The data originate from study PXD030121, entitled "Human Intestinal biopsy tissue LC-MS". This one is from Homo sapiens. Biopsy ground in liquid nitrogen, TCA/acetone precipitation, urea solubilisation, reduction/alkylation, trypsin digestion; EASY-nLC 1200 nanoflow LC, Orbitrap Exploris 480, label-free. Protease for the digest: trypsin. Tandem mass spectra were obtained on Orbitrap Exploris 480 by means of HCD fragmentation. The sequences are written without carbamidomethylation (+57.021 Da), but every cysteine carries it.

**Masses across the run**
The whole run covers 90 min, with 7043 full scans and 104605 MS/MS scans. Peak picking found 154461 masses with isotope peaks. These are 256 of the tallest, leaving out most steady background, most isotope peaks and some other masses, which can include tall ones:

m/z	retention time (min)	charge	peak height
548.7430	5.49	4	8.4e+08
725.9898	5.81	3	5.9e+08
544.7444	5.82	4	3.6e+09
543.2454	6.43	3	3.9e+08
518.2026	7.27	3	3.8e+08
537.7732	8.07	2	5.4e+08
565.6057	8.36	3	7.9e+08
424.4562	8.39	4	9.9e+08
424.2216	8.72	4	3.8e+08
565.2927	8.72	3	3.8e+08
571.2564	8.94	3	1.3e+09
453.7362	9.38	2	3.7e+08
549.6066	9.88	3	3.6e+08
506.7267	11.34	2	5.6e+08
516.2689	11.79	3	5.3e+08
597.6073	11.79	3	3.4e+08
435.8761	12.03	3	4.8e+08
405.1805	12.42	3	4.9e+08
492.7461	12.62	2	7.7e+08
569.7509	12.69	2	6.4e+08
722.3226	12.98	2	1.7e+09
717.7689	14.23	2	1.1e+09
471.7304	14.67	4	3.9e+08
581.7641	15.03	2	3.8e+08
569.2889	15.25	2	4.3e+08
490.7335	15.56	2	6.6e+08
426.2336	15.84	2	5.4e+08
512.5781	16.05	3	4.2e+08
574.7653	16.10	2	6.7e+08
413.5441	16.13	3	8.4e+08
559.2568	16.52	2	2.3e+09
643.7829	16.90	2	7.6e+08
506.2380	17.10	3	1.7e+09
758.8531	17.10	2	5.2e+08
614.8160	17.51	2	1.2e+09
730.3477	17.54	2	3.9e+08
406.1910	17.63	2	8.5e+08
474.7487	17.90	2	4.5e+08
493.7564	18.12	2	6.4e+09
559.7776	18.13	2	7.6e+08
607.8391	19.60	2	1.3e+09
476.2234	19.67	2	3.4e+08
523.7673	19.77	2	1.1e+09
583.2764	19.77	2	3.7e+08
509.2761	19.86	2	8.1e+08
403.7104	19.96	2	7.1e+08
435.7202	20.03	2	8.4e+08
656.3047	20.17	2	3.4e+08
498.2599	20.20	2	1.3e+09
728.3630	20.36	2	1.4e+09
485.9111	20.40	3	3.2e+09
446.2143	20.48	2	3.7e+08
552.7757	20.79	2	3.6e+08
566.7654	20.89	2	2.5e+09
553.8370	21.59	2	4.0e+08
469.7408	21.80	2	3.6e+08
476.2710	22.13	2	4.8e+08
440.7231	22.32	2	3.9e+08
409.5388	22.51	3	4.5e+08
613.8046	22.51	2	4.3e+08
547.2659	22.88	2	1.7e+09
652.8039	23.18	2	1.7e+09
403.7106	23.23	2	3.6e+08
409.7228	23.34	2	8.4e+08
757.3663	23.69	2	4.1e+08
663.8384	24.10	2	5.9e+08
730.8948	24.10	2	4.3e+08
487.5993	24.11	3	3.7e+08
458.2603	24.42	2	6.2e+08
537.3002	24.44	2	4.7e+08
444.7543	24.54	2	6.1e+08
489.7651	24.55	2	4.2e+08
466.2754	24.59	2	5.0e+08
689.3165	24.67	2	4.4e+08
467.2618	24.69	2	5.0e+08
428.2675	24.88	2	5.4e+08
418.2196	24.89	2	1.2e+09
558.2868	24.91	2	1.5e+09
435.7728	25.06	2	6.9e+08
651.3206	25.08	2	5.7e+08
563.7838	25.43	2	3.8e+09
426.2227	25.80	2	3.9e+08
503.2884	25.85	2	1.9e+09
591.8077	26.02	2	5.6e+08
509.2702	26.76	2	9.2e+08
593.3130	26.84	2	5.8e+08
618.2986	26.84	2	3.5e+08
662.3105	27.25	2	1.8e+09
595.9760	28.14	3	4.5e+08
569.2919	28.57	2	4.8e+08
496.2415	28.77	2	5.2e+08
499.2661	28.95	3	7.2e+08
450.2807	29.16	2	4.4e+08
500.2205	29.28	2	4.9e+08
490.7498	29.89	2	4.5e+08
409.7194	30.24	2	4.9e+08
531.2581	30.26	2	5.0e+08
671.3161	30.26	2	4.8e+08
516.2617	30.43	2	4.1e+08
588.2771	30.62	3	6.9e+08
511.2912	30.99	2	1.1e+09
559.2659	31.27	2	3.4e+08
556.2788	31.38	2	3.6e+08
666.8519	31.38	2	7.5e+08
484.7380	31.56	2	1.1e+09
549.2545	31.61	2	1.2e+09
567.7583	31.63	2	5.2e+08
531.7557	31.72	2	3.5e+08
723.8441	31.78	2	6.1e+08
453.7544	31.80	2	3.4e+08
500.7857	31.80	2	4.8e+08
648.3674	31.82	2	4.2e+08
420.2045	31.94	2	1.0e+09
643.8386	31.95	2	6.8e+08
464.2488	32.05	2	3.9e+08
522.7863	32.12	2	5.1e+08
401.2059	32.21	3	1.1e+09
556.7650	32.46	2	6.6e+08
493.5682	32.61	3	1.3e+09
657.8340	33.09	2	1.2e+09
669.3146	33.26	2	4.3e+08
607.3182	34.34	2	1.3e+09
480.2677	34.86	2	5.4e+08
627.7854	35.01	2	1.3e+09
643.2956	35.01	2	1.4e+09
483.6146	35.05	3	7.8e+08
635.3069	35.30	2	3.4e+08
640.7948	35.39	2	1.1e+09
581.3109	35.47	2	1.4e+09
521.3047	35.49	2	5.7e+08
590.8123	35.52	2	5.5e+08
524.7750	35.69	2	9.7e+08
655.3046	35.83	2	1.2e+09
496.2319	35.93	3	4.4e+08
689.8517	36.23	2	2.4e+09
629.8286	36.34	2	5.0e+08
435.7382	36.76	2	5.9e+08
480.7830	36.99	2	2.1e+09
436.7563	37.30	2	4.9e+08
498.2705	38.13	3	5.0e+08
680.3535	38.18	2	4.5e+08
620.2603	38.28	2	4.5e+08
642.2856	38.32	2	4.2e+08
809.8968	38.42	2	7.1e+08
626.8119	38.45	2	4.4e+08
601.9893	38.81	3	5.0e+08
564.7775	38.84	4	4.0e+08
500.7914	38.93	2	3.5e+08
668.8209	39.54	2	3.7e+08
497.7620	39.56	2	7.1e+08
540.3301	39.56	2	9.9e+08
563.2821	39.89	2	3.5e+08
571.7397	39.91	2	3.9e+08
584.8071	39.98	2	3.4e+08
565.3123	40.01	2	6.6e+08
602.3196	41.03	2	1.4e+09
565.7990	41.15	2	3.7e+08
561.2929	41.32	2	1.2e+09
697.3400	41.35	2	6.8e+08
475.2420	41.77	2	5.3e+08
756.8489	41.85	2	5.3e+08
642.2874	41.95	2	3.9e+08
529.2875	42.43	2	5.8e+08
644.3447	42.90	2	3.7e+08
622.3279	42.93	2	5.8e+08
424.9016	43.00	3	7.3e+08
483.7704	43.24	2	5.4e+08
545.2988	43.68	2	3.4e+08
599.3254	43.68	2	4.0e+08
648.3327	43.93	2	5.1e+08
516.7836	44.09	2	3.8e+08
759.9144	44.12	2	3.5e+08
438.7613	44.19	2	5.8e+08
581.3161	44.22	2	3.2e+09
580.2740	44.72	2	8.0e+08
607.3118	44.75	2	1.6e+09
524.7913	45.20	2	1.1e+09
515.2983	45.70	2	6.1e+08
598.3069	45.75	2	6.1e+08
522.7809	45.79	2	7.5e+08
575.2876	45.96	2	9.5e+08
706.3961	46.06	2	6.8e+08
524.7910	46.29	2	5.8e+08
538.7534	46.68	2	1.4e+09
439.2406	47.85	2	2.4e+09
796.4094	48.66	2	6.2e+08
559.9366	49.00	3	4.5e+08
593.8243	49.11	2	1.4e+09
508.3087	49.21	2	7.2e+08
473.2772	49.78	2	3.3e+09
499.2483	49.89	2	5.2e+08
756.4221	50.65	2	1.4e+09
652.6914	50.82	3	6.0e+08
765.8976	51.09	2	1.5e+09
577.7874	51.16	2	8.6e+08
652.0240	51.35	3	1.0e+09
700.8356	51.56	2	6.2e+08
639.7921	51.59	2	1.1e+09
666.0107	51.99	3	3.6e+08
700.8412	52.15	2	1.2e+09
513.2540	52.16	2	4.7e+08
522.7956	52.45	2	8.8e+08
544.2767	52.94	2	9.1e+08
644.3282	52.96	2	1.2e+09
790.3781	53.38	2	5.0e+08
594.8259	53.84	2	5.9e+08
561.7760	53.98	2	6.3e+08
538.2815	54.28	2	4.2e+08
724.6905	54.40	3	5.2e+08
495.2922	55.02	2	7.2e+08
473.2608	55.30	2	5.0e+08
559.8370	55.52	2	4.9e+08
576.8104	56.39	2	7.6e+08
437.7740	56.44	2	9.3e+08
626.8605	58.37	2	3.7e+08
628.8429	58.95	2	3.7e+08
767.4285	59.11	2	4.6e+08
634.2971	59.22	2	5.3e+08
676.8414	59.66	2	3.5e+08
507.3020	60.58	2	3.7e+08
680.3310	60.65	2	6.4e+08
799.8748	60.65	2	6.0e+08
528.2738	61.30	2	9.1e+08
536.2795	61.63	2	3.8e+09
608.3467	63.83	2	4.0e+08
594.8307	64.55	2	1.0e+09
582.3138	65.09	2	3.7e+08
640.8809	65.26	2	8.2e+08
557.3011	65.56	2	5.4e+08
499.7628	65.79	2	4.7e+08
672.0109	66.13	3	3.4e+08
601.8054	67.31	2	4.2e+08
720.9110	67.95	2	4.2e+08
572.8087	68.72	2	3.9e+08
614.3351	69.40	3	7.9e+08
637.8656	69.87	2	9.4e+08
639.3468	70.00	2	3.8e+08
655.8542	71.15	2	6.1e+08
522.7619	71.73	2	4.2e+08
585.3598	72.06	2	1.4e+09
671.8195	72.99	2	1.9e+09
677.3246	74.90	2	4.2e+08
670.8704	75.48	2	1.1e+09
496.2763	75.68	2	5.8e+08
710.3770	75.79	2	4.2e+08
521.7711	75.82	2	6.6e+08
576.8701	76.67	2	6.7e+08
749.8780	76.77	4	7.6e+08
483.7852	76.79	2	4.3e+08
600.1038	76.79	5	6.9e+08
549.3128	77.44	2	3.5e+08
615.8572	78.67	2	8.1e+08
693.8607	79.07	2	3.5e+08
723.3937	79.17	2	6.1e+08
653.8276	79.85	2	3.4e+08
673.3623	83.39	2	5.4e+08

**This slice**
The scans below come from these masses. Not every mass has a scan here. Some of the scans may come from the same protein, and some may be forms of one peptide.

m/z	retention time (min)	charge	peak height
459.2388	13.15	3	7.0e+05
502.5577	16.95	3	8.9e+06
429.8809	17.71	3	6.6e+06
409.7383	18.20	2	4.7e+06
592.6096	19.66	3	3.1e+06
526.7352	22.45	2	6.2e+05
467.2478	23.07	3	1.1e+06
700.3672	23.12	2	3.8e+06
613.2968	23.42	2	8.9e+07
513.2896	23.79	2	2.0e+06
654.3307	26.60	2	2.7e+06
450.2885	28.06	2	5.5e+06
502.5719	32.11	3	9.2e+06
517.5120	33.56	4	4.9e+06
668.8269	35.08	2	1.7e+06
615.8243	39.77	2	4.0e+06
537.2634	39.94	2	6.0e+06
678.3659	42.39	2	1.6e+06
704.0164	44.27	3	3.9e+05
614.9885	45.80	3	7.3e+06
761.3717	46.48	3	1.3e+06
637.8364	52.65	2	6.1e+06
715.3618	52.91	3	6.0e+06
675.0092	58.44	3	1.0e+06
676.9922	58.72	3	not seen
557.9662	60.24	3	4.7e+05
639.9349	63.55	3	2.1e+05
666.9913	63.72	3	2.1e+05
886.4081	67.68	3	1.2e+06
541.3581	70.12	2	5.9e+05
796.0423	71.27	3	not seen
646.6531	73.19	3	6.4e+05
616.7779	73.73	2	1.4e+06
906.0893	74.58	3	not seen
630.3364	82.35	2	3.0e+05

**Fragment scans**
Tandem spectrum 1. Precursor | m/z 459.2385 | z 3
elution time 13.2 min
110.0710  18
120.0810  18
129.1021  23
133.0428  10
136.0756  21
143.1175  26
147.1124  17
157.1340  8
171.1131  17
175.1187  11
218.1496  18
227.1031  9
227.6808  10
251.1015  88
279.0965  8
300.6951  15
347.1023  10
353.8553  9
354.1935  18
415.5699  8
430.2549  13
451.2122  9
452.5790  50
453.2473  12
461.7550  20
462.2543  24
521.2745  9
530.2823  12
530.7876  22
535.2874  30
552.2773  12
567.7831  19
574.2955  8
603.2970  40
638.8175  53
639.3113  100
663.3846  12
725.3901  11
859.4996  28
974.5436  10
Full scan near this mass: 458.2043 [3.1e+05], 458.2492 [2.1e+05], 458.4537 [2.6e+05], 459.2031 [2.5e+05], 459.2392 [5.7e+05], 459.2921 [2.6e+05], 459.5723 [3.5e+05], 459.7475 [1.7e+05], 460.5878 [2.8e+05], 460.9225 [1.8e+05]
Putative IDs: {"VAACDPVKPYQK": 0.99}
Source protein: Polypeptide N-acetylgalactosaminyltransferase 5 (GALNT5, Q7Z7M9)
Assigned peaks: y11^2 (638.8175); y10^2 (603.2970); y4 (535.2874); y7 (859.4996); a2 (143.1175); y1-H2O (129.1021); immonium Y (136.0756); y9^2 (567.7831); y1 (147.1124); b2 (171.1131); y7^2 (430.2549); y5 (663.3846); internal ACD (347.1023); immonium C(cam) (133.0428); y8 (974.5436)

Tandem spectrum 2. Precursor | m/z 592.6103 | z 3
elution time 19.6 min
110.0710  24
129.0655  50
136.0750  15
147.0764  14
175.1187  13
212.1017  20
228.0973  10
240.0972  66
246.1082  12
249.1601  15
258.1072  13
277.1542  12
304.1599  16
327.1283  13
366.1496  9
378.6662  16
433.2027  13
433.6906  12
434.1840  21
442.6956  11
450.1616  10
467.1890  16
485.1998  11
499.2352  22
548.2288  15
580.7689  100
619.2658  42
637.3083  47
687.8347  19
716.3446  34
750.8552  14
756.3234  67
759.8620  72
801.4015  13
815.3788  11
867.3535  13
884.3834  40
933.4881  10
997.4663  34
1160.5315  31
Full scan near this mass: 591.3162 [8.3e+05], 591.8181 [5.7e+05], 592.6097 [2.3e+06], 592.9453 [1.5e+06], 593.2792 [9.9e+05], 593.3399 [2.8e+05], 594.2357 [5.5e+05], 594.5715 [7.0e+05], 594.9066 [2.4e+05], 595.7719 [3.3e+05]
Putative IDs: {"EQSGTIYLQHADEER": 0.99}
Source protein: Nuclear pore glycoprotein p62 (NUP62, P37198)
Assigned peaks: y9^2 (580.7689); y13^2 (759.8620); y6 (756.3234); b2-H2O (240.0972); y10^2 (637.3083); y5 (619.2658); y7 (884.3834); y12^2 (716.3446); y8 (997.4663); y9 (1160.5315); immonium H (110.0710); y8^2 (499.2352); y7-NH3^2 (434.1840); y11^2 (687.8347); y6^2 (378.6662); y2 (304.1599); immonium Y (136.0750); y4 (548.2288); internal IY-CO (249.1601); y13-H2O^2 (750.8552); y1 (175.1187); b3-H2O (327.1283); y7-NH3 (867.3535); b2 (258.1072); y3 (433.2027); y7-H2O^2 (433.6906); internal SGT (246.1082); internal IY (277.1542); y14-NH3^2 (815.3788); y7^2 (442.6956); b5-H2O (485.1998); internal SGT-H2O (228.0973)

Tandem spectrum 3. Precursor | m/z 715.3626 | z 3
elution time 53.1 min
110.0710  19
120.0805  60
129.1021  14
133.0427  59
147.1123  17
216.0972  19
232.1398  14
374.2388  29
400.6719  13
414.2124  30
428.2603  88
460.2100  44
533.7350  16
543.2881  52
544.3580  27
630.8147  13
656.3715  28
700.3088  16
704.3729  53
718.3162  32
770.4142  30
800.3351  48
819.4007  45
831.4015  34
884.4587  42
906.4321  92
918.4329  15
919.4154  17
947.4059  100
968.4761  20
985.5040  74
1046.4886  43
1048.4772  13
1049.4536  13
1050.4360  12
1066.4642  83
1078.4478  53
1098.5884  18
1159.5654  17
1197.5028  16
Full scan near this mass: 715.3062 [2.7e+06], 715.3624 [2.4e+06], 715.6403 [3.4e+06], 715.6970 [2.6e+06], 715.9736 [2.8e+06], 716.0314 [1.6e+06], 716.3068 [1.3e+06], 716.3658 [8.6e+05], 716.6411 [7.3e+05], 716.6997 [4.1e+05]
Putative IDs: {"KACADATLSQITNNIDPVGR": 0.99}
Source protein: Guanine nucleotide-binding protein G(I)/G(S)/G(T) subunit beta-1 (GNB1, P62873)
Assigned peaks: y4 (428.2603); y9 (985.5040); immonium C(cam) (133.0427); y5 (543.2881); b10 (1046.4886); y8 (884.4587); b8 (831.4015); b7 (718.3162); y7 (770.4142); y6 (656.3715); y9-NH3 (968.4761); y10 (1098.5884); b11 (1159.5654); b7-H2O (700.3088); b9 (918.4329); y2 (232.1398); b12^2 (630.8147)

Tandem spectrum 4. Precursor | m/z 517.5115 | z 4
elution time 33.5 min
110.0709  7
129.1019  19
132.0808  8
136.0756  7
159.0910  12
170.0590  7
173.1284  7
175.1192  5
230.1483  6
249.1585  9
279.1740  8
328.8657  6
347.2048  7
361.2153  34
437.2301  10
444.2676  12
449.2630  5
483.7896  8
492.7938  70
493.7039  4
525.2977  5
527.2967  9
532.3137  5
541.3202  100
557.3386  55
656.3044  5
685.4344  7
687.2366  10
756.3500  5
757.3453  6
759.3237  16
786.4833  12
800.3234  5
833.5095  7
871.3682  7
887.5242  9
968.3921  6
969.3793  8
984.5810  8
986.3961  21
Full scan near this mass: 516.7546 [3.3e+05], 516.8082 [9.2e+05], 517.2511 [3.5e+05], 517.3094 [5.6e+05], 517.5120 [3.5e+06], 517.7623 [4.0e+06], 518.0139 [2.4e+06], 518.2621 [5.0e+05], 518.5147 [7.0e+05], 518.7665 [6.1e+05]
Putative IDs: {"WLHSMTDDPPTTKPLTAR": 0.99}
Source protein: NADH dehydrogenase [ubiquinone] 1 alpha subcomplex subunit 12 (NDUFA12, Q9UI09)
Assigned peaks: y10^2 (541.3202); y9^2 (492.7938); y5 (557.3386); y10^3 (361.2153); b8 (986.3961); y7 (786.4833); immonium W (159.0910); y8^2 (444.2676); b3 (437.2301); y8 (887.5242); y9 (984.5810); y5^2 (279.1740); y9-H2O^2 (483.7896); immonium H (110.0709); y3 (347.2048); y6 (685.4344); b7 (871.3682); y9^3 (328.8657); b8-H2O (968.3921); internal TK (230.1483); b6 (756.3500); y1 (175.1192); y10-H2O^2 (532.3137); internal PPTTK (525.2977); b8^2 (493.7039)

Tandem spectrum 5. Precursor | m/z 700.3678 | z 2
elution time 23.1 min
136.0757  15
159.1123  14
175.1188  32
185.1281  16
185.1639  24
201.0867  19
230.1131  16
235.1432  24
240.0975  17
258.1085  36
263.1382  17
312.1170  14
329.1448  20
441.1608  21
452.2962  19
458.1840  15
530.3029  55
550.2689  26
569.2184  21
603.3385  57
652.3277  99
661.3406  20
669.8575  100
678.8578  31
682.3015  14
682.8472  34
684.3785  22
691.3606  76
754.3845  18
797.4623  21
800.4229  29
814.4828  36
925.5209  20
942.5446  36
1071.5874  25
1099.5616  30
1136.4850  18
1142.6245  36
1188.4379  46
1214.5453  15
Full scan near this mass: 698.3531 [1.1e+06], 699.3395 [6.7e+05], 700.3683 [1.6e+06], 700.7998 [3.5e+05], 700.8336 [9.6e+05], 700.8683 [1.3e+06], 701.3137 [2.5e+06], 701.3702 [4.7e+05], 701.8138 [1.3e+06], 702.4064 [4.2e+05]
Putative IDs: {"QEAEQLK[+43.0058]NQIR": 0.90}
Source protein: Guanine nucleotide-binding protein G(I)/G(S)/G(T) subunit beta-1 (GNB1, P62873)
Assigned peaks: precursor-H2O^2 (691.3606); y4 (530.3029); b2 (258.1085); y9 (1142.6245); y7 (942.5446); y6 (814.4828); y1 (175.1188); y8 (1071.5874); y5-NH3 (684.3785); y6-NH3 (797.4623); b5-NH3 (569.2184); b4-NH3 (441.1608); b3 (329.1448); y7-NH3 (925.5209); internal EA (201.0867); b2-H2O (240.0975); a2 (230.1131); b4 (458.1840); b6-NH3 (682.3015); b3-NH3 (312.1170)

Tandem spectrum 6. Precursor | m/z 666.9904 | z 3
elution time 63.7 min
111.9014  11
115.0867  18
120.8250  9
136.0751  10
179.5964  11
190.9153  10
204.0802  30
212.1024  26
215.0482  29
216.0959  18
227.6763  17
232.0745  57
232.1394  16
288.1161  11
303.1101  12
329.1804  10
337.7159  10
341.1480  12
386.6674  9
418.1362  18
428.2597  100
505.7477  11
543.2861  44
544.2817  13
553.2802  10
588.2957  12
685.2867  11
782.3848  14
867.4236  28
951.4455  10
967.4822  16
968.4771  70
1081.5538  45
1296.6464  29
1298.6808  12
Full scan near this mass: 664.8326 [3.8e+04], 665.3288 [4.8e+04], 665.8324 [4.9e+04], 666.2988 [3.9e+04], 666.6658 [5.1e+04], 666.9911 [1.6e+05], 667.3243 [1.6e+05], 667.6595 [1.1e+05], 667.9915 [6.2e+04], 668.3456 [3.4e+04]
Putative IDs: {"ACADATLSQITN[-17.0265]NIDPVGR": 0.40, "ACADATLSQITNN[-17.0265]IDPVGR": 0.35}
The peaks do not settle the modification site.
Source protein: Guanine nucleotide-binding protein G(I)/G(S)/G(T) subunit beta-1 (GNB1, P62873), if the peptide is right
Assigned peaks (top candidate): y4 (428.2597); y9 (968.4771); b2 (232.0745); y10 (1081.5538); y5 (543.2861); a2 (204.0802); y12 (1296.6464); y8 (867.4236); b4 (418.1362); internal SQ (216.0959); y2 (232.1394); b3 (303.1101); internal DAT (288.1161); b7-H2O (685.2867); internal LSQ (329.1804); y9-NH3 (951.4455)

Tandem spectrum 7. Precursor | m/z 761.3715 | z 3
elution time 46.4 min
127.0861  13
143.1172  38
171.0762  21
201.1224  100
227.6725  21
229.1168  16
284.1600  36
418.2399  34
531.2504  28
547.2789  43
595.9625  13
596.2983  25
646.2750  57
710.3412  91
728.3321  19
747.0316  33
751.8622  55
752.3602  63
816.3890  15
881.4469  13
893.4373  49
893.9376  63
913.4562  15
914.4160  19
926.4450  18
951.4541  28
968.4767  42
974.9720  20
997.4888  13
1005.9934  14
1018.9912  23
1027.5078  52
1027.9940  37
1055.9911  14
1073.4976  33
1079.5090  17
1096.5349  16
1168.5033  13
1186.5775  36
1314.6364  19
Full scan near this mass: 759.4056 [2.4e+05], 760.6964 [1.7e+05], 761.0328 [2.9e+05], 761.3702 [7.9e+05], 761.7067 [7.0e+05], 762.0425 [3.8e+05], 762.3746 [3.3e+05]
Putative IDs: {"DINDNRPTFLQSK[+43.0058]YEGSVR": 0.90}
Source protein: Cadherin-17 (CDH17, Q12864)
Assigned peaks: a2 (201.1224); y6 (710.3412); y17^2 (1027.5078); y5 (547.2789); y8 (968.4767); b10 (1186.5775); y4 (418.2399); b9 (1073.4976); y8-NH3 (951.4541); y10-H2O^2 (596.2983); y17-NH3^2 (1018.9912); b11 (1314.6364); b6 (728.3321); b8 (926.4450); y9-NH3 (1079.5090); y9 (1096.5349); b2 (229.1168); y7 (881.4469)

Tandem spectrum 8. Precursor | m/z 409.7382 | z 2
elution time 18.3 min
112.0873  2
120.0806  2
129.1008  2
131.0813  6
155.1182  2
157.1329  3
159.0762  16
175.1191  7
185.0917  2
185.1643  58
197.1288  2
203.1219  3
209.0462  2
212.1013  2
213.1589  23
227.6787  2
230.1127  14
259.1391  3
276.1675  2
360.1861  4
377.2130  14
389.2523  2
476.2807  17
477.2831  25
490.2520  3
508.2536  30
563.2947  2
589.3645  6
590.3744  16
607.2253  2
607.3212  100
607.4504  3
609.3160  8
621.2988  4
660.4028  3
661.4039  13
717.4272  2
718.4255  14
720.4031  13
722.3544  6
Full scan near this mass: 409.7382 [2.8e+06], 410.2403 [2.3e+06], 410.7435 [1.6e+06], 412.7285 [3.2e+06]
Putative IDs: {"TGAISLTR": 0.99}
Source protein: Cadherin-17 (CDH17, Q12864)
Assigned peaks: y4 (476.2807); b2 (159.0762); b3 (230.1127); y1 (175.1191); a2 (131.0813); y5 (589.3645); y2-NH3 (259.1391); y6 (660.4028); y7 (717.4272); y3 (389.2523); y2 (276.1675); immonium R-NH3 (112.0873); b3-H2O (212.1013)
Looks chimeric with: VIVMTTR, 2+, precursor 410.24. Ions: b2 (213.1589); y3 (377.2130); y4 (508.2536); y5 (607.3212); y6 (720.4031)

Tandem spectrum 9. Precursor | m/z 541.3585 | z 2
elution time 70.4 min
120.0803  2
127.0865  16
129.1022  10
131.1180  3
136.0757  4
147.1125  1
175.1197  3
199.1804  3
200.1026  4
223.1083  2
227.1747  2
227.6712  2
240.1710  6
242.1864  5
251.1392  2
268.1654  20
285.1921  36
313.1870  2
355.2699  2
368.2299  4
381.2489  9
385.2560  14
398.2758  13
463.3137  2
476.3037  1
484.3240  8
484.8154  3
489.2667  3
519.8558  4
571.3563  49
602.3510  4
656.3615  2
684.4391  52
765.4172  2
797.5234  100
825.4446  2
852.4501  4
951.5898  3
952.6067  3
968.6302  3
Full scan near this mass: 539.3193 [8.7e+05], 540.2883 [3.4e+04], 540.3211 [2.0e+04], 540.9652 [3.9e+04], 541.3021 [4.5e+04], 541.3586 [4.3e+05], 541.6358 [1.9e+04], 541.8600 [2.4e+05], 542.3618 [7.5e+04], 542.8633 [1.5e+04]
Putative IDs: {"LK[+43.0058]LLSVPLR": 0.90}
Source protein: Apoptosis-associated speck-like protein containing a CARD (PYCARD, Q9ULZ3)
Assigned peaks: y7 (797.5234); y6 (684.4391); y5 (571.3563); b2 (285.1921); b2-NH3 (268.1654); y3 (385.2560); b3 (398.2758); b3-NH3 (381.2489); y4 (484.3240); y3-NH3 (368.2299); y1 (175.1197); y8 (968.6302); y8^2 (484.8154); y8-NH3 (951.5898); internal LL-CO (199.1804); internal LL (227.1747); y8-NH3^2 (476.3037)

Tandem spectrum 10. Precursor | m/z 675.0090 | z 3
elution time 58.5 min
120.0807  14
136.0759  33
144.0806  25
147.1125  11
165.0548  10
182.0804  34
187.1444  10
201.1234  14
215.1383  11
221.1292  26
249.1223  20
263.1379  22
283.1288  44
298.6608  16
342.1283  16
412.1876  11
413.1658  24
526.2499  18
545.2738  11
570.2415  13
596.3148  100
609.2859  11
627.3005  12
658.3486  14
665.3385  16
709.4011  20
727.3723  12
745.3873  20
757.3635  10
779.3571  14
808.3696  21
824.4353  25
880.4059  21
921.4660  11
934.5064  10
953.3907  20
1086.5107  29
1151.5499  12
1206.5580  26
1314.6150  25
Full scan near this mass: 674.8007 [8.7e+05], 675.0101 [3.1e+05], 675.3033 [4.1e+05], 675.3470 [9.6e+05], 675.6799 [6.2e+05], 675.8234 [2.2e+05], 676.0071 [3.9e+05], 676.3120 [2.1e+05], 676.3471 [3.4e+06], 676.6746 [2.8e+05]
Putative IDs: {"IPSNFVSPEDLDIPGHASK": 0.90}
Source protein: Tyrosine-protein phosphatase non-receptor type 7 (PTPN7, P35236)
Assigned peaks: y6 (596.3148); b10 (1086.5107); b12 (1314.6150); b7 (745.3873); y7 (709.4011); internal PED (342.1283); y6^2 (298.6608); immonium F (120.0807); b6 (658.3486); internal PEDLD (570.2415); b7-H2O (727.3723); internal PSNFV (545.2738); y1 (147.1125)

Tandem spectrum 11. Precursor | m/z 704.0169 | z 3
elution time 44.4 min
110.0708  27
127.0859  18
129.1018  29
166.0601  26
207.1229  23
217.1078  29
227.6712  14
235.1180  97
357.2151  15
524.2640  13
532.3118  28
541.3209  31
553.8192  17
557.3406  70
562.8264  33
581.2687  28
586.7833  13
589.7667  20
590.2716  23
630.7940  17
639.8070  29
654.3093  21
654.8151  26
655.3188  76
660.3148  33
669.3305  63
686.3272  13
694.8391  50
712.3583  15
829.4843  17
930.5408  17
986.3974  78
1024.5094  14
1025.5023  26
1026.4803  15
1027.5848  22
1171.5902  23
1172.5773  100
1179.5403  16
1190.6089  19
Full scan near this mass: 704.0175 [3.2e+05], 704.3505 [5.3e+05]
Putative IDs: {"WLHSMTDDPPTTK[+43.0058]PLTAR": 0.40}
Source protein: NADH dehydrogenase [ubiquinone] 1 alpha subcomplex subunit 12 (NDUFA12, Q9UI09), if the peptide is right
Assigned peaks: b8 (986.3974); y5 (557.3406); y12-NH3^2 (669.3305); y10^2 (562.8264); immonium H (110.0708); y9 (1027.5848); y8 (930.5408); y10-H2O^2 (553.8192); y7 (829.4843); b4 (524.2640)

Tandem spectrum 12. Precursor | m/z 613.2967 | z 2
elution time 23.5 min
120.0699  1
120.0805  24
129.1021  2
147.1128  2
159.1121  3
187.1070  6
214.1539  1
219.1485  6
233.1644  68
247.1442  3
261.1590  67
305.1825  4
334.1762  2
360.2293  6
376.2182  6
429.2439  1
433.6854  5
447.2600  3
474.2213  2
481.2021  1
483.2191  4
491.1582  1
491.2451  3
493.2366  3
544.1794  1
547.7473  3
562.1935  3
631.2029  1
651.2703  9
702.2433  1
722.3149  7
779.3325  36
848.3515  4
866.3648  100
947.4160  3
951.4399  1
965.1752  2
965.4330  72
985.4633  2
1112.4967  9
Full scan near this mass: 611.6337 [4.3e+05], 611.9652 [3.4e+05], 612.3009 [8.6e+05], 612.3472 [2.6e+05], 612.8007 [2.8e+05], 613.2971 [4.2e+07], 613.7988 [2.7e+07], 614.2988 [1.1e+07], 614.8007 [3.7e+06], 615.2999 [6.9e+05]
Putative IDs: {"LFVSGACDASAK": 0.99}
Source protein: Guanine nucleotide-binding protein G(I)/G(S)/G(T) subunit beta-1 (GNB1, P62873)
Assigned peaks: y9 (866.3648); y10 (965.4330); a2 (233.1644); b2 (261.1590); y8 (779.3325); immonium F (120.0805); y11 (1112.4967); y6 (651.2703); y7 (722.3149); b3 (360.2293); internal FV-CO (219.1485); y4 (376.2182); internal VS (187.1070); y9^2 (433.6854); y10^2 (483.2191); y9-H2O (848.3515); y3 (305.1825); y5 (491.2451); y10-H2O (947.4160); y11-H2O^2 (547.7473); b4 (447.2600); internal FV (247.1442); internal VS-CO (159.1121); y1-H2O (129.1021); internal FVS (334.1762); y1 (147.1128); y5-NH3 (474.2213); b4-H2O (429.2439)

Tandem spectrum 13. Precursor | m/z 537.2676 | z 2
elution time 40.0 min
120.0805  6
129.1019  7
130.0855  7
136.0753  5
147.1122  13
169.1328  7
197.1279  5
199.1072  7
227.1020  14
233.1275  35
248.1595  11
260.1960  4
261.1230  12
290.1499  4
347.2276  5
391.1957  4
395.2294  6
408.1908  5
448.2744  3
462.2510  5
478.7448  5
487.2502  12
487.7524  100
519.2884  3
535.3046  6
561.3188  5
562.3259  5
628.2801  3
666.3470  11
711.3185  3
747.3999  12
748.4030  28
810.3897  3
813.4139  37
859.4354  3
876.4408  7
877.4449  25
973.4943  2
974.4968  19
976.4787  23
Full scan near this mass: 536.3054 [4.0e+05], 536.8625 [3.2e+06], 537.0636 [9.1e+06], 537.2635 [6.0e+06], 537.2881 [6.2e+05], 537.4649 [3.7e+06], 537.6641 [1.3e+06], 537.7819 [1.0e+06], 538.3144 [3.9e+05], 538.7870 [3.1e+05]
Putative IDs: {"PYFMSSTLK": 0.99}
Source protein: Choline transporter-like protein 2 (SLC44A2, Q8IWA5)
Assigned peaks: y7 (813.4139); a2 (233.1275); y8 (976.4787); y1 (147.1122); b2 (261.1230); y6 (666.3470); y1-H2O (129.1019); y1-NH3 (130.0855); y5 (535.3046); immonium F (120.0805); immonium Y (136.0753); b3 (408.1908); y2 (260.1960); y4 (448.2744)

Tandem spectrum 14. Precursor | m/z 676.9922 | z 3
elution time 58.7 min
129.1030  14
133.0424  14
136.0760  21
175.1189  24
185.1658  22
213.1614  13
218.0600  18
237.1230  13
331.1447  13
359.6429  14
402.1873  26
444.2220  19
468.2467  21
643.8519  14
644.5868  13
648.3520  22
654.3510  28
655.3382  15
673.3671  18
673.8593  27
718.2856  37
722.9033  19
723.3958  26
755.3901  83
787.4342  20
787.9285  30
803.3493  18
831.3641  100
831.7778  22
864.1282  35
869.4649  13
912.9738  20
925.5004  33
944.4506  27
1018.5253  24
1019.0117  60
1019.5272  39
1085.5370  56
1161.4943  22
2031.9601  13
Putative IDs: {"TYSHDNIICGITSVSFSK": 0.90}
Source protein: Guanine nucleotide-binding protein G(I)/G(S)/G(T) subunit beta-1 (GNB1, P62873)
Assigned peaks: b7 (831.3641); y7 (755.3901); y10 (1085.5370); b6 (718.2856); y9 (925.5004); y6 (654.3510); b8 (944.4506); b10 (1161.4943); immonium Y (136.0760); y4 (468.2467); internal CG (218.0600); y1-H2O (129.1030); b6^2 (359.6429); immonium C(cam) (133.0424); a2 (237.1230); internal ICG (331.1447)

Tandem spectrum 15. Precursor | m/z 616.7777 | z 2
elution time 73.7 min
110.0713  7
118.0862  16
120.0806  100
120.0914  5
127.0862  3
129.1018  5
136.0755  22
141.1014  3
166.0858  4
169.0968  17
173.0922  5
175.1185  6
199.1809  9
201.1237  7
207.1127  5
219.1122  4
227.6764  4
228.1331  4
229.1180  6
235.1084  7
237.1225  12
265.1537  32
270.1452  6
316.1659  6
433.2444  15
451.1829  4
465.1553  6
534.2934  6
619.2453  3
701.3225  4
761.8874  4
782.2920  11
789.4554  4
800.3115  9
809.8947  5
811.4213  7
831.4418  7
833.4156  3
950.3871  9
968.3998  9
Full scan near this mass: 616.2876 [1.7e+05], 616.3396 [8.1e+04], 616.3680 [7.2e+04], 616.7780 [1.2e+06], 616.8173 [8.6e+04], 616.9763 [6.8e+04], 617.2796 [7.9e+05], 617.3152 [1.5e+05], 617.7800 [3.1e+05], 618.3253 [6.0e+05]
Putative IDs: {"YADDSFTPAFV": 0.99}
Source protein: Ras-related protein Rab-3D (RAB3D, O95716) (or a close relative)
Assigned peaks: immonium F (120.0806); y2 (265.1537); immonium Y (136.0755); internal PA (169.0968); y1 (118.0862); y4 (433.2444); b7-H2O (782.2920); b7 (800.3115); b9 (968.3998); b9-H2O (950.3871); b2 (235.1084); internal TPA (270.1452); y5 (534.2934); internal PAF (316.1659); b4 (465.1553); a2 (207.1127); internal AF (219.1122); internal DSFT (451.1829); internal PA-CO (141.1014)

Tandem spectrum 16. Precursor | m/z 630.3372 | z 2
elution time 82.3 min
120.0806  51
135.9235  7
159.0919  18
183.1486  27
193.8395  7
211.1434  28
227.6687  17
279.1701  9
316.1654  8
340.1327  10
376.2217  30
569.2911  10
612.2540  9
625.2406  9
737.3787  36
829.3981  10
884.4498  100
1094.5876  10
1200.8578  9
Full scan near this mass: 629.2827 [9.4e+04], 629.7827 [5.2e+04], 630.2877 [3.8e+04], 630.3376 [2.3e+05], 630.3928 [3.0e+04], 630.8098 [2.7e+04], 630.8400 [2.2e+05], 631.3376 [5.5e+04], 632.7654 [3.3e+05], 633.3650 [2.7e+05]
Putative IDs: {"KPDDLPAFPLF": 0.99}
Source protein: Choline transporter-like protein 2 (SLC44A2, Q8IWA5)
Assigned peaks: b8 (884.4498); immonium F (120.0806); b7 (737.3787); y3 (376.2217); internal LP (211.1434); internal LP-CO (183.1486); b10 (1094.5876); b5 (569.2911); y2 (279.1701); internal PAF (316.1654)

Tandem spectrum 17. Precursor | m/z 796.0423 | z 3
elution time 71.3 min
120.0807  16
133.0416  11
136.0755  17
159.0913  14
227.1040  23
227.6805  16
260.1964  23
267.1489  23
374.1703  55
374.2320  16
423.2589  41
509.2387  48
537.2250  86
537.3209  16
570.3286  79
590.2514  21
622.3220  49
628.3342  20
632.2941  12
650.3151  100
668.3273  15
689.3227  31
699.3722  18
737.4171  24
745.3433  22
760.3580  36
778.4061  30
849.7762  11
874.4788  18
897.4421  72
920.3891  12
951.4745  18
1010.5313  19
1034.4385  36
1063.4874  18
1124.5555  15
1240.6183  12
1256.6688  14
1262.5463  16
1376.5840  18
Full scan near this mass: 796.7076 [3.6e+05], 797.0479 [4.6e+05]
Putative IDs: {"APSGNYVACGGLDNICSIYNLK": 0.90}
Source protein: Guanine nucleotide-binding protein G(I)/G(S)/G(T) subunit beta-1 (GNB1, P62873) (or a close relative)
Assigned peaks: y7 (897.4421); b11 (1034.4385); b8 (760.3580); b7 (689.3227); y6 (737.4171); y2 (260.1964); b6 (590.2514); y8 (1010.5313); b14 (1376.5840); immonium Y (136.0755); b13 (1262.5463); y11-NH3^2 (668.3273); b9 (920.3891); immonium C(cam) (133.0416)

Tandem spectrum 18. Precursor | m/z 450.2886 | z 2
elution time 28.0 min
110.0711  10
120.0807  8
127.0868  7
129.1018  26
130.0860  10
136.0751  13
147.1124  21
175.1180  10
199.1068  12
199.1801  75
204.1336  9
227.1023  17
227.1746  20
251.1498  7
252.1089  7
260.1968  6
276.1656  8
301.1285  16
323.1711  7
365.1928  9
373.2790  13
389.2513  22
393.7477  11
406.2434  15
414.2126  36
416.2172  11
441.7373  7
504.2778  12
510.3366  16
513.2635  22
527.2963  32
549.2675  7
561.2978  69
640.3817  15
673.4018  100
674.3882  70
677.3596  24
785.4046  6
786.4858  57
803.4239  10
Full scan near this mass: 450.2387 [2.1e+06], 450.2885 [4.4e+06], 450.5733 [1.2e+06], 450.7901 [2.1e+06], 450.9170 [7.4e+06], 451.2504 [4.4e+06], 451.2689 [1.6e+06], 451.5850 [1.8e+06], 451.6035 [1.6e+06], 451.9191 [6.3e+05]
Putative IDs: {"ILYHIIK": 0.99}
Source protein: Cadherin-17 (CDH17, Q12864)
Assigned peaks: y5 (673.4018); a2 (199.1801); y6 (786.4858); internal LYH (414.2126); b4 (527.2963); y1-H2O (129.1018); y1 (147.1124); b2 (227.1746); y4 (510.3366); internal YH (301.1285); b5 (640.3817); immonium Y (136.0751); y3 (373.2790); y6^2 (393.7477); immonium H (110.0711); y1-NH3 (130.0860); internal HI (251.1498); y2 (260.1968)
Looks chimeric with: KPPQPELGDLTR, 3+, precursor 450.92. Ions: y1 (175.1180); y2 (276.1656); y3 (389.2513); y4 (504.2778); y5 (561.2978); b6 (677.3596); y7 (803.4239)

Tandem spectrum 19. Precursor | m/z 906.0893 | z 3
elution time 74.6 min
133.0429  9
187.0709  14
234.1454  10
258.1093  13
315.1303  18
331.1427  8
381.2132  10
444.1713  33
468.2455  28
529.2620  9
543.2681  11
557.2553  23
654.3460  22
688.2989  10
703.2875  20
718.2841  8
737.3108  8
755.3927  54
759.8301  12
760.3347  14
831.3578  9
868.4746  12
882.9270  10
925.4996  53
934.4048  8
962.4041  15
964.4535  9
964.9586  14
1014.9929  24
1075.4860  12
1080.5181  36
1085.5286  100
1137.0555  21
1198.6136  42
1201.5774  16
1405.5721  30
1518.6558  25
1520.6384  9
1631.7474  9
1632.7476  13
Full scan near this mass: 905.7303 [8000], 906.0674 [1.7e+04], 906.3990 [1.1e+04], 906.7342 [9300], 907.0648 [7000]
Relative to scan 14, this peptide measures about 687.29 Da heavier. Shared peaks include scan 14's y4, y6, y7, y9 and y10. Moved by the same mass, divided by the ion's charge: scan 14's b6 to 1405.5721 (b12 here), b6^2 to 703.2875 (b12^2 here), b7 to 1518.6558 (b13 here), b8 to 1631.7474 (b14 here).
Putative IDs: {"ADQELMTYSHDNIICGITSVSFSK": 0.99}
Source protein: Guanine nucleotide-binding protein G(I)/G(S)/G(T) subunit beta-1 (GNB1, P62873)
Assigned peaks: y10 (1085.5286); y7 (755.3927); y9 (925.4996); y11 (1198.6136); y19^2 (1080.5181); b4 (444.1713); b12 (1405.5721); y4 (468.2455); b13 (1518.6558); y18^2 (1014.9929); b5 (557.2553); y6 (654.3460); y20^2 (1137.0555); b12^2 (703.2875); b3 (315.1303); y21^2 (1201.5774); b13^2 M+1 (760.3347); b2 (187.0709); y17^2 M+1 (964.9586); b14 M+1 (1632.7476); internal QE (258.1093); y8 (868.4746); b13^2 (759.8301); b19^2 (1075.4860); y10^2 (543.2681); y16^2 (882.9270); y2 (234.1454); y3 (381.2132); b6 (688.2989); b14 (1631.7474); y17^2 (964.4535); a5 (529.2620); immonium C(cam) (133.0429); internal ICG (331.1427); b8-H2O (934.4048)

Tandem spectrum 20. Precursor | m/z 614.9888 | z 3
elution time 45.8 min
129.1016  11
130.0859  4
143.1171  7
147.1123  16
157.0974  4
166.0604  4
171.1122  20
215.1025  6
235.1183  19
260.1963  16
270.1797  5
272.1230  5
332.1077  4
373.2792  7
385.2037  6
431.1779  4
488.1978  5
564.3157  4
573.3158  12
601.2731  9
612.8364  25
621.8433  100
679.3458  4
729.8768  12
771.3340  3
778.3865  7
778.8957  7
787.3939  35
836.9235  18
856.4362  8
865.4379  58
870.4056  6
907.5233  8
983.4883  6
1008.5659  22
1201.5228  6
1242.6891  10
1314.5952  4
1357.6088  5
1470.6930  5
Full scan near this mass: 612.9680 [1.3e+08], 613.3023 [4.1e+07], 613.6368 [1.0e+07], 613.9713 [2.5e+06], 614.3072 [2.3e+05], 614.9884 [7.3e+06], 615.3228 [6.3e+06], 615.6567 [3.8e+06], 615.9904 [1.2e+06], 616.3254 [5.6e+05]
Putative IDs: {"LGVDTDPHTNTGYVIIK": 0.99}
Source protein: Cadherin-17 (CDH17, Q12864)
Assigned peaks: y11^2 (621.8433); y16^2 (865.4379); y14^2 (787.3939); y11-H2O^2 (612.8364); y9 (1008.5659); b2 (171.1122); internal PH (235.1183); y15^2 (836.9235); y2 (260.1963); y1 (147.1123); y13^2 (729.8768); y10^2 (573.3158); y1-H2O (129.1016); y11 (1242.6891); b6 (601.2731); y8 (907.5233); y16-H2O^2 (856.4362); y14-H2O^2 (778.3865); y3 (373.2792); a2 (143.1171); internal VD (215.1025); b4 (385.2037); b14 (1470.6930); internal GVD (272.1230); b3 (270.1797); y1-NH3 (130.0859); y10-H2O^2 (564.3157); internal GV (157.0974); internal VDTD (431.1779); internal DTD (332.1077)

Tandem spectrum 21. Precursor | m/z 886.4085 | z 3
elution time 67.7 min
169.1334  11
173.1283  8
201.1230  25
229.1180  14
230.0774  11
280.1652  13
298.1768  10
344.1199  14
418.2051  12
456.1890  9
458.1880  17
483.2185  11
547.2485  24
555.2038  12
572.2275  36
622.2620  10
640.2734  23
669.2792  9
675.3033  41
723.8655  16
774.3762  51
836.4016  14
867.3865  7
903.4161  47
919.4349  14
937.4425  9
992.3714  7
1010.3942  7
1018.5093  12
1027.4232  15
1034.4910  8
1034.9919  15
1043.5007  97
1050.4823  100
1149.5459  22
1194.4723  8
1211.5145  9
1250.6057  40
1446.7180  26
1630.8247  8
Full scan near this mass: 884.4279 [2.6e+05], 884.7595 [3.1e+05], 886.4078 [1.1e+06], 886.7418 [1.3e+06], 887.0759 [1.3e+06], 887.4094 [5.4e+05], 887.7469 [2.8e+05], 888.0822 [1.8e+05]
Putative IDs: {"DINDNPPTCPSPVTVFEVQENER": 0.99}
Source protein: Cadherin-17 (CDH17, Q12864)
Assigned peaks: y8 (1050.4823); y18^2 (1043.5007); y6 (774.3762); y7 (903.4161); y5 (675.3033); y10 (1250.6057); b5 (572.2275); y12 (1446.7180); a2 (201.1230); y4 (547.2485); internal PPTCPS (640.2734); y9 (1149.5459); b4 (458.1880); y12^2 (723.8655); y18-NH3^2 (1034.9919); b9 (1027.4232); internal NDN (344.1199); b2 (229.1180); internal PVT-H2O (280.1652); y3 (418.2051); b5-NH3 (555.2038); internal ND (230.0774); internal PVT (298.1768); internal PPTC (456.1890); b6 (669.2792); y16-H2O^2 (937.4425); b11 (1211.5145); y14 (1630.8247); y18-H2O^2 (1034.4910); b11-NH3 (1194.4723); b9-NH3 (1010.3942); b8 (867.3865)

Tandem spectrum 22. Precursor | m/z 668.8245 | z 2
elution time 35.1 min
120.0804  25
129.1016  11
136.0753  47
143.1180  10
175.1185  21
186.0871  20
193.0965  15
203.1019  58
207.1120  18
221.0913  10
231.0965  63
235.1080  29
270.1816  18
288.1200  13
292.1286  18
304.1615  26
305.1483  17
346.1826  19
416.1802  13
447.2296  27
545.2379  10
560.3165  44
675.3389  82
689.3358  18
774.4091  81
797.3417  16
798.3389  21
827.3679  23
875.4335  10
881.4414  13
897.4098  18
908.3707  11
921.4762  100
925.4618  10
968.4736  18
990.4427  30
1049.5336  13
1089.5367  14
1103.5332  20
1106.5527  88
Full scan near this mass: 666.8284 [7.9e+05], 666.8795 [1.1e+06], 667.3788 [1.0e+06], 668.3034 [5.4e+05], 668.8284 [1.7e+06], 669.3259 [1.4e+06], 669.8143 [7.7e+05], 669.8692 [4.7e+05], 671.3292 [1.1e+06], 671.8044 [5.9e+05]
Putative IDs: {"TEGQFVDLTGNR": 0.99}
Source protein: Mannose-binding protein C (MBL2, P11226)
Assigned peaks: y8 (921.4762); y10 (1106.5527); y6 (675.3389); y7 (774.4091); b2 (231.0965); a2 (203.1019); y5 (560.3165); y4 (447.2296); immonium F (120.0804); y1 (175.1185); internal GQ (186.0871); y3 (346.1826); y10-NH3 (1089.5367); b4 (416.1802); b3 (288.1200); y9 (1049.5336); b5-H2O (545.2379)

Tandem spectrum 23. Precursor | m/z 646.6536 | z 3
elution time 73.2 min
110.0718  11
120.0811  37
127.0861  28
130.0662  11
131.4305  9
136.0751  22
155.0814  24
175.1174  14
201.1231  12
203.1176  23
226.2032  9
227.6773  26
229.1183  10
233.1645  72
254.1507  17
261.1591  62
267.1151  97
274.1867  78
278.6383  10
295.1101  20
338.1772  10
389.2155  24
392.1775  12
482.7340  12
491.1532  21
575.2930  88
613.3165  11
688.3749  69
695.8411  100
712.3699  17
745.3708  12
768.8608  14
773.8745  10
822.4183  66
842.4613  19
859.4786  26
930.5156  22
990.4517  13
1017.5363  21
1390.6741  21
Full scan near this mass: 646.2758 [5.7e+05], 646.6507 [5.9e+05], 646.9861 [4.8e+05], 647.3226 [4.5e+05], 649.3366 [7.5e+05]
Against scan 12, the neutral mass is about 712.36 Da heavier. Recurring here: scan 12's b2. Shifted by that mass: that scan's y1 to 859.4786 (y6 here), y3 to 1017.5363 (y8 here).
Putative IDs: {"LFVSGACDASAK[+43.0058]LWDVR": 0.90}
Source protein: Guanine nucleotide-binding protein G(I)/G(S)/G(T) subunit beta-1 (GNB1, P62873)
Assigned peaks: y4 (575.2930); y2 (274.1867); a2 (233.1645); y5 (688.3749); b2 (261.1591); immonium F (120.0811); y6 (859.4786); y3 (389.2155); y7 (930.5156); y8 (1017.5363); y6-NH3 (842.4613); y1 (175.1174)

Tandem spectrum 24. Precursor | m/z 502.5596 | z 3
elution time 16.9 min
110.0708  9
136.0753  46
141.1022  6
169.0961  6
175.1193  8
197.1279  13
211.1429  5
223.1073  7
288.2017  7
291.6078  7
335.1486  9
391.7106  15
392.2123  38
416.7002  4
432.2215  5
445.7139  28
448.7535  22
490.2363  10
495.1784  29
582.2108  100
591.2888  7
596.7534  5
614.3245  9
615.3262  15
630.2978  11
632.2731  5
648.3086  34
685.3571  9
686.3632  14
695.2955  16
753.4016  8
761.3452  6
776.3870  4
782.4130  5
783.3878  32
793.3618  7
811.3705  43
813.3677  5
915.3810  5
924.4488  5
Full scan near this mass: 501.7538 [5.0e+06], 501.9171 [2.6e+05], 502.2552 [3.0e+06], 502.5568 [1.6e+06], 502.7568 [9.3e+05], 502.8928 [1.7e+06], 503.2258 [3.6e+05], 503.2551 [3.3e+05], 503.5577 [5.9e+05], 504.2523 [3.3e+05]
Putative IDs: unassigned

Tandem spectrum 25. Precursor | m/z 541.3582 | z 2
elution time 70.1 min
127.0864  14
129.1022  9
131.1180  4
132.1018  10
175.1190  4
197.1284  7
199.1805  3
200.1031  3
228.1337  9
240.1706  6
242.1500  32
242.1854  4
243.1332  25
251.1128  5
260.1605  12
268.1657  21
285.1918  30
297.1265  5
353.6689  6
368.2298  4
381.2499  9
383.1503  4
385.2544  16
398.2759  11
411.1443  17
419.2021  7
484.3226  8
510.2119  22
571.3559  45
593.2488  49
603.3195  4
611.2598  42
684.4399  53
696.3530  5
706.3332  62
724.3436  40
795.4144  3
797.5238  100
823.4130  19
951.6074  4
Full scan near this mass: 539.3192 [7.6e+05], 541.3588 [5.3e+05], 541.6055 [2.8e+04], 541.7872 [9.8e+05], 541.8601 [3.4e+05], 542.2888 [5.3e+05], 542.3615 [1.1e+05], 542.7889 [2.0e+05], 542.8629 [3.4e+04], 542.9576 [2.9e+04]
The same precursor as scan 9 and at about the same time. Shared peaks include scan 9's b2, b3, y1, y3, y4, y5, y6 and y7.
Putative IDs: {"LK[+43.0058]LLSVPLR": 0.90}
Source protein: Apoptosis-associated speck-like protein containing a CARD (PYCARD, Q9ULZ3)
Assigned peaks: y7 (797.5238); y6 (684.4399); y5 (571.3559); b2 (285.1918); b2-NH3 (268.1657); y3 (385.2544); b3 (398.2759); b3-NH3 (381.2499); y4 (484.3226); internal VP (197.1284); y3-NH3 (368.2298); y1 (175.1190)

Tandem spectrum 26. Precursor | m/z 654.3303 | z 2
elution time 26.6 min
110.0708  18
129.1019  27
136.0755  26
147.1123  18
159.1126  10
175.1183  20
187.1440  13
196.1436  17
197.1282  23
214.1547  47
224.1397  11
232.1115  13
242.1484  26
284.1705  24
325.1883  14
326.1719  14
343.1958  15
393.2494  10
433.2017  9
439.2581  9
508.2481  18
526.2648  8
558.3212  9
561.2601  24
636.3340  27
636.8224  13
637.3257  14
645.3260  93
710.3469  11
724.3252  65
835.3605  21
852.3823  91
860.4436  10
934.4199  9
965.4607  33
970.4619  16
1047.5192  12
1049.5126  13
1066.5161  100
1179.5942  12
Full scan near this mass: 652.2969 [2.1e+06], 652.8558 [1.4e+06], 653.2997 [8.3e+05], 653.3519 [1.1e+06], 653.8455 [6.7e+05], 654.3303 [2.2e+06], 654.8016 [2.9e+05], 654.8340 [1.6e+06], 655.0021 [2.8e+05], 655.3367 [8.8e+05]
Putative IDs: {"QLTIQYQEER": 0.99}
Source protein: Tyrosine-protein phosphatase non-receptor type 7 (PTPN7, P35236)
Assigned peaks: y8 (1066.5161); precursor-H2O^2 (645.3260); y6 (852.3823); y5 (724.3252); a2 (214.1547); y7 (965.4607); b2 (242.1484); immonium Y (136.0755); y4 (561.2601); y6-NH3 (835.3605); y1 (175.1183); b3 (343.1958); b3-H2O (325.1883); b3-NH3 (326.1719); y9 (1179.5942); b2-H2O (224.1397); y3 (433.2017)

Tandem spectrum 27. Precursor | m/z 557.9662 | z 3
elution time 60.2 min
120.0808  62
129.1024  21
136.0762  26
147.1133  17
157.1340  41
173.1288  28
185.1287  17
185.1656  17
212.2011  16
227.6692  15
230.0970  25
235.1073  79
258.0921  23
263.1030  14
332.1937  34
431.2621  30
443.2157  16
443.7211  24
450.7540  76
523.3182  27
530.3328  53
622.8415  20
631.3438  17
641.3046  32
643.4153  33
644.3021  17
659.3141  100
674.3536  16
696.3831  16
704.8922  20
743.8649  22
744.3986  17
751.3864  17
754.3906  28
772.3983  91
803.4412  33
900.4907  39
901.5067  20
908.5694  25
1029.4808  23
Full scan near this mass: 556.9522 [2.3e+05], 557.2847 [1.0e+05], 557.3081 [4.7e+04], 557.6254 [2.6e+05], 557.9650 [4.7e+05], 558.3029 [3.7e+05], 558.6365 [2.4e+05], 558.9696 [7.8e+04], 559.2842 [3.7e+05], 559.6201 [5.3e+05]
Putative IDs: {"EFRPEIPCIVVANK": 0.99}
Source protein: Rab-like protein 2A (RABL2A, Q9UBK7) (or a close relative)
Assigned peaks: b5 (659.3141); b6 (772.3983); y8^2 (450.7540); immonium F (120.0808); y5 (530.3328); y8 (900.4907); y3 (332.1937); y7 (803.4412); y6 (643.4153); b5-H2O (641.3046); y4 (431.2621); b6-H2O (754.3906); internal PC-CO (230.0970); internal PC (258.0921); b8 (1029.4808); y1-H2O (129.1024); y1 (147.1133)

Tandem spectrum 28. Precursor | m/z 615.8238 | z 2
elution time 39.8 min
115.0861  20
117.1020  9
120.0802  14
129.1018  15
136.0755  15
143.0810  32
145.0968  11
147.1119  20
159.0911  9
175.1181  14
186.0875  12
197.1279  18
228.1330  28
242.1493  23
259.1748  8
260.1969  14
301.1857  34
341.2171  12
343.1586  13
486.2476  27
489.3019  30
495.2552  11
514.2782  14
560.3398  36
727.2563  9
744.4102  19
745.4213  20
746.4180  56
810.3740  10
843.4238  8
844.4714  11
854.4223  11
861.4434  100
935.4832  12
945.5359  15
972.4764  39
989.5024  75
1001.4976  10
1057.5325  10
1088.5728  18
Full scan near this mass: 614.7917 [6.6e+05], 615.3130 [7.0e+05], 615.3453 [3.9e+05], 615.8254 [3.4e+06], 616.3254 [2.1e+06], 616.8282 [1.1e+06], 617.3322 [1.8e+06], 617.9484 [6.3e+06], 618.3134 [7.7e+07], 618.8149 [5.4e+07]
Putative IDs: {"AAVQDWATQIK": 0.99}
Source protein: Ras-related protein Rab-3D (RAB3D, O95716)
Assigned peaks: y7 (861.4434); y8 (989.5024); y6 (746.4180); y8-NH3 (972.4764); y5 (560.3398); b2 (143.0810); y4 (489.3019); internal VQ (228.1330); y8-H2O^2 (486.2476); b3 (242.1493); y1 (147.1119); a2 (115.0861); y9 (1088.5728); y1-H2O (129.1018); y2 (260.1969); internal VQD (343.1586); y8^2 (495.2552); immonium W (159.0911)

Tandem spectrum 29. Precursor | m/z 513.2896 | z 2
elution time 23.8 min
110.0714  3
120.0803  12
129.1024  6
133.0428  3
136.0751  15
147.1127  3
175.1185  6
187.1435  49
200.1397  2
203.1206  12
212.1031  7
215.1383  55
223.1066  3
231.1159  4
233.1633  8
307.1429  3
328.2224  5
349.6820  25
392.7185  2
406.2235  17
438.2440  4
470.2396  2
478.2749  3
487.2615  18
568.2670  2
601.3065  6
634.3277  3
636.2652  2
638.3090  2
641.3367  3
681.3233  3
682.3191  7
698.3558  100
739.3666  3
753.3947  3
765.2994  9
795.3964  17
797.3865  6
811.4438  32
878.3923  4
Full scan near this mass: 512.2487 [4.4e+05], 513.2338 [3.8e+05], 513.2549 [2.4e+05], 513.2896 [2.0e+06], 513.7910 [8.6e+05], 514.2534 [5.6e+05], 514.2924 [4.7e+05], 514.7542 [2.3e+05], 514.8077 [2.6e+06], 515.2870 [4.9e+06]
Putative IDs: {"TILPNPQSR": 0.99}
Source protein: Tyrosine-protein phosphatase non-receptor type 7 (PTPN7, P35236)
Assigned peaks: y6 (698.3558); b2 (215.1383); a2 (187.1435); y7 (811.4438); y6^2 (349.6820); y4 (487.2615); y7^2 (406.2235); internal PN (212.1031); y5 (601.3065); y1 (175.1185); b3 (328.2224); y6-NH3 (681.3233); y4-NH3 (470.2396)

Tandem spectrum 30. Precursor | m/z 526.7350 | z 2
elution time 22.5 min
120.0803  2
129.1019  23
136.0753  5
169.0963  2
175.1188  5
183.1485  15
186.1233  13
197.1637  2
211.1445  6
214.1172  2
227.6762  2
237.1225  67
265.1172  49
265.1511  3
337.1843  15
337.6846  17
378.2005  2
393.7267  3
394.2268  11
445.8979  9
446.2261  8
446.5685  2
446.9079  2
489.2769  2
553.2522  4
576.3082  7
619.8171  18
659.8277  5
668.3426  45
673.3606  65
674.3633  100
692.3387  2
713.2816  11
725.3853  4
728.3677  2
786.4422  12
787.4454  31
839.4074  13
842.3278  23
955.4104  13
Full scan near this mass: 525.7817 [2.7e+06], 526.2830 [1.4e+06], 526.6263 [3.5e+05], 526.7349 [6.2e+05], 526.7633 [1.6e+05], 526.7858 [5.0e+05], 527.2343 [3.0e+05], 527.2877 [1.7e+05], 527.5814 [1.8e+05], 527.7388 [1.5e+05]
Putative IDs: {"PLECACFR": 0.85}
Source protein: Ras-related GTP-binding protein A (RRAGA, Q7L523)
Assigned peaks: y6 (842.3278); a2 (183.1485); y7 (955.4104); y5 (713.2816); b2 (211.1445); y1 (175.1188); y4 (553.2522); immonium F (120.0803)

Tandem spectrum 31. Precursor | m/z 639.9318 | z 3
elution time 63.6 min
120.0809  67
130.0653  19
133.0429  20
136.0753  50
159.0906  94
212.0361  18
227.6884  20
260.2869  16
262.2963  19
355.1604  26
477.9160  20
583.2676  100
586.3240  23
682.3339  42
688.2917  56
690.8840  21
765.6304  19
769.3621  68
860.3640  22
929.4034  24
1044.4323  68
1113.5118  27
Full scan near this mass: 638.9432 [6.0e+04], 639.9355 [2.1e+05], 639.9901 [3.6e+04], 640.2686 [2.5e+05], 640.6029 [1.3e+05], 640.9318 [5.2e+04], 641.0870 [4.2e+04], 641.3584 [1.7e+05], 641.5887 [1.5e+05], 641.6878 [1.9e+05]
Putative IDs: {"PAADEGFWDCSVCTFR": 0.90}
Source protein: RING1 and YY1-binding protein (RYBP, Q8N488)
Assigned peaks: y4 (583.2676); immonium W (159.0906); y6 (769.3621); y8 (1044.4323); immonium F (120.0809); b7 (688.2917); y5 (682.3339); b4 (355.1604); y7 (929.4034); immonium C(cam) (133.0429)

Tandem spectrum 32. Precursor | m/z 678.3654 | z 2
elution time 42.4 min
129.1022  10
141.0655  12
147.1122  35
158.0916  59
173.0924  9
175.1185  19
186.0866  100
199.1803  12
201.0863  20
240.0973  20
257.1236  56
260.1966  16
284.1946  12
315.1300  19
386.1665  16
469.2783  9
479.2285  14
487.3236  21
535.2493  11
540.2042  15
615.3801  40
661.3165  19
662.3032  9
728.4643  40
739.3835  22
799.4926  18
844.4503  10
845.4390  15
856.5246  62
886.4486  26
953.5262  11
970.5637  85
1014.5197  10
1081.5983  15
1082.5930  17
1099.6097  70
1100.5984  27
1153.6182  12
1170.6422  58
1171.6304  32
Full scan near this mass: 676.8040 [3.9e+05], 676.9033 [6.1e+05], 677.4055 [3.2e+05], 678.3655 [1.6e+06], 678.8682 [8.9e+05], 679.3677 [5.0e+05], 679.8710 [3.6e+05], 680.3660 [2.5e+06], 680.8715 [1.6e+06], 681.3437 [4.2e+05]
Putative IDs: {"NAAENGAIQNLIK": 0.99}
Source protein: Mannose-binding protein C (MBL2, P11226)
Assigned peaks: b2 (186.0866); y9 (970.5637); y10 (1099.6097); y8 (856.5246); a2 (158.0916); y11 (1170.6422); b3 (257.1236); y6 (728.4643); y5 (615.3801); y1 (147.1122); y4 (487.3236); b3-NH3 (240.0973); internal AE (201.0863); internal AEN (315.1300); y10-H2O M+1 (1082.5930); b4 (386.1665); y2 (260.1966); y10-H2O (1081.5983); b6-NH3 (540.2042); y11-NH3 (1153.6182); y1-H2O (129.1022); internal IQNL (469.2783); internal AE-CO (173.0924)

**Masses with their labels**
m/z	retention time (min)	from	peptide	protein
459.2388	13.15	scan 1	VAACDPVKPYQK	GALNT5
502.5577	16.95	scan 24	not assigned	-
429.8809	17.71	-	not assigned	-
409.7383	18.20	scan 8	TGAISLTR	CDH17
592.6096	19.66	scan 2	EQSGTIYLQHADEER	NUP62
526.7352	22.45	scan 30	PLECACFR	RRAGA
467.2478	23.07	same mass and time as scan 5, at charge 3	QEAEQLK[+43.0058]NQIR	GNB1
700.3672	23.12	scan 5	QEAEQLK[+43.0058]NQIR	GNB1
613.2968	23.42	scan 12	LFVSGACDASAK	GNB1
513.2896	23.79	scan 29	TILPNPQSR	PTPN7
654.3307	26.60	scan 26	QLTIQYQEER	PTPN7
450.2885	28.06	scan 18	ILYHIIK	CDH17
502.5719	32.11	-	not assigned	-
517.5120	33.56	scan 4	WLHSMTDDPPTTKPLTAR	NDUFA12
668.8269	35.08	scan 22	TEGQFVDLTGNR	MBL2
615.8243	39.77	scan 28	AAVQDWATQIK	RAB3D
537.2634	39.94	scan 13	PYFMSSTLK	SLC44A2
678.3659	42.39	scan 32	NAAENGAIQNLIK	MBL2
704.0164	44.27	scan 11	WLHSMTDDPPTTK[+43.0058]PLTAR (only a guess)	NDUFA12, if the peptide is right
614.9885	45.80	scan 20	LGVDTDPHTNTGYVIIK	CDH17
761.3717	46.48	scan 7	DINDNRPTFLQSK[+43.0058]YEGSVR	CDH17
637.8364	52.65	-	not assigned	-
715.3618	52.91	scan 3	KACADATLSQITNNIDPVGR	GNB1
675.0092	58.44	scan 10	IPSNFVSPEDLDIPGHASK	PTPN7
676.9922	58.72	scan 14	TYSHDNIICGITSVSFSK	GNB1
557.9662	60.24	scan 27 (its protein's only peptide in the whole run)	EFRPEIPCIVVANK	RABL2A (or a close relative) (rests on one peptide)
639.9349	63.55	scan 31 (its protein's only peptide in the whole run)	PAADEGFWDCSVCTFR	RYBP (rests on one peptide)
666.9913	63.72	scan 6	ACADATLSQITN[-17.0265]NIDPVGR (only a guess)	GNB1, if the peptide is right
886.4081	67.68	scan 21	DINDNPPTCPSPVTVFEVQENER	CDH17
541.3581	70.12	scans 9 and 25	LK[+43.0058]LLSVPLR	PYCARD
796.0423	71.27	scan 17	APSGNYVACGGLDNICSIYNLK	GNB1 (or a close relative)
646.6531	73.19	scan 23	LFVSGACDASAK[+43.0058]LWDVR	GNB1
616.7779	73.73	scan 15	YADDSFTPAFV	RAB3D (or a close relative)
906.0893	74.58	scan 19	ADQELMTYSHDNIICGITSVSFSK	GNB1
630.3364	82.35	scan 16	KPDDLPAFPLF	SLC44A2

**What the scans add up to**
- Scans 3, 5, 12, 14, 17, 19 and 23: 7 peptides of Guanine nucleotide-binding protein G(I)/G(S)/G(T) subunit beta-1 (GNB1, P62873). These scans cover residues 9-19, 23-42, 106-127, 198-214 and 257-280 of its 340 residues. 1 of the peptides could also come from a close relative. Scan 6 may belong here too.
- Scans 7, 8, 18, 20 and 21: 5 peptides of Cadherin-17 (CDH17, Q12864). These scans cover residues 118-136, 186-193, 332-354, 487-493 and 500-516 of its 832 residues.
- Scans 10, 26 and 29: 3 peptides of Tyrosine-protein phosphatase non-receptor type 7 (PTPN7, P35236). These scans cover residues 104-122, 127-135 and 235-244 of its 360 residues.
- Scans 13 and 16: 2 peptides of Choline transporter-like protein 2 (SLC44A2, Q8IWA5). These scans cover residues 481-491 and 685-693 of its 706 residues.
- Scans 15 and 28: 2 peptides of Ras-related protein Rab-3D (RAB3D, O95716). These scans cover residues 42-52 and 111-121 of its 219 residues. 1 of the peptides could also come from a close relative.
- Scans 22 and 32: 2 peptides of Mannose-binding protein C (MBL2, P11226). These scans cover residues 167-179 and 191-202 of its 248 residues.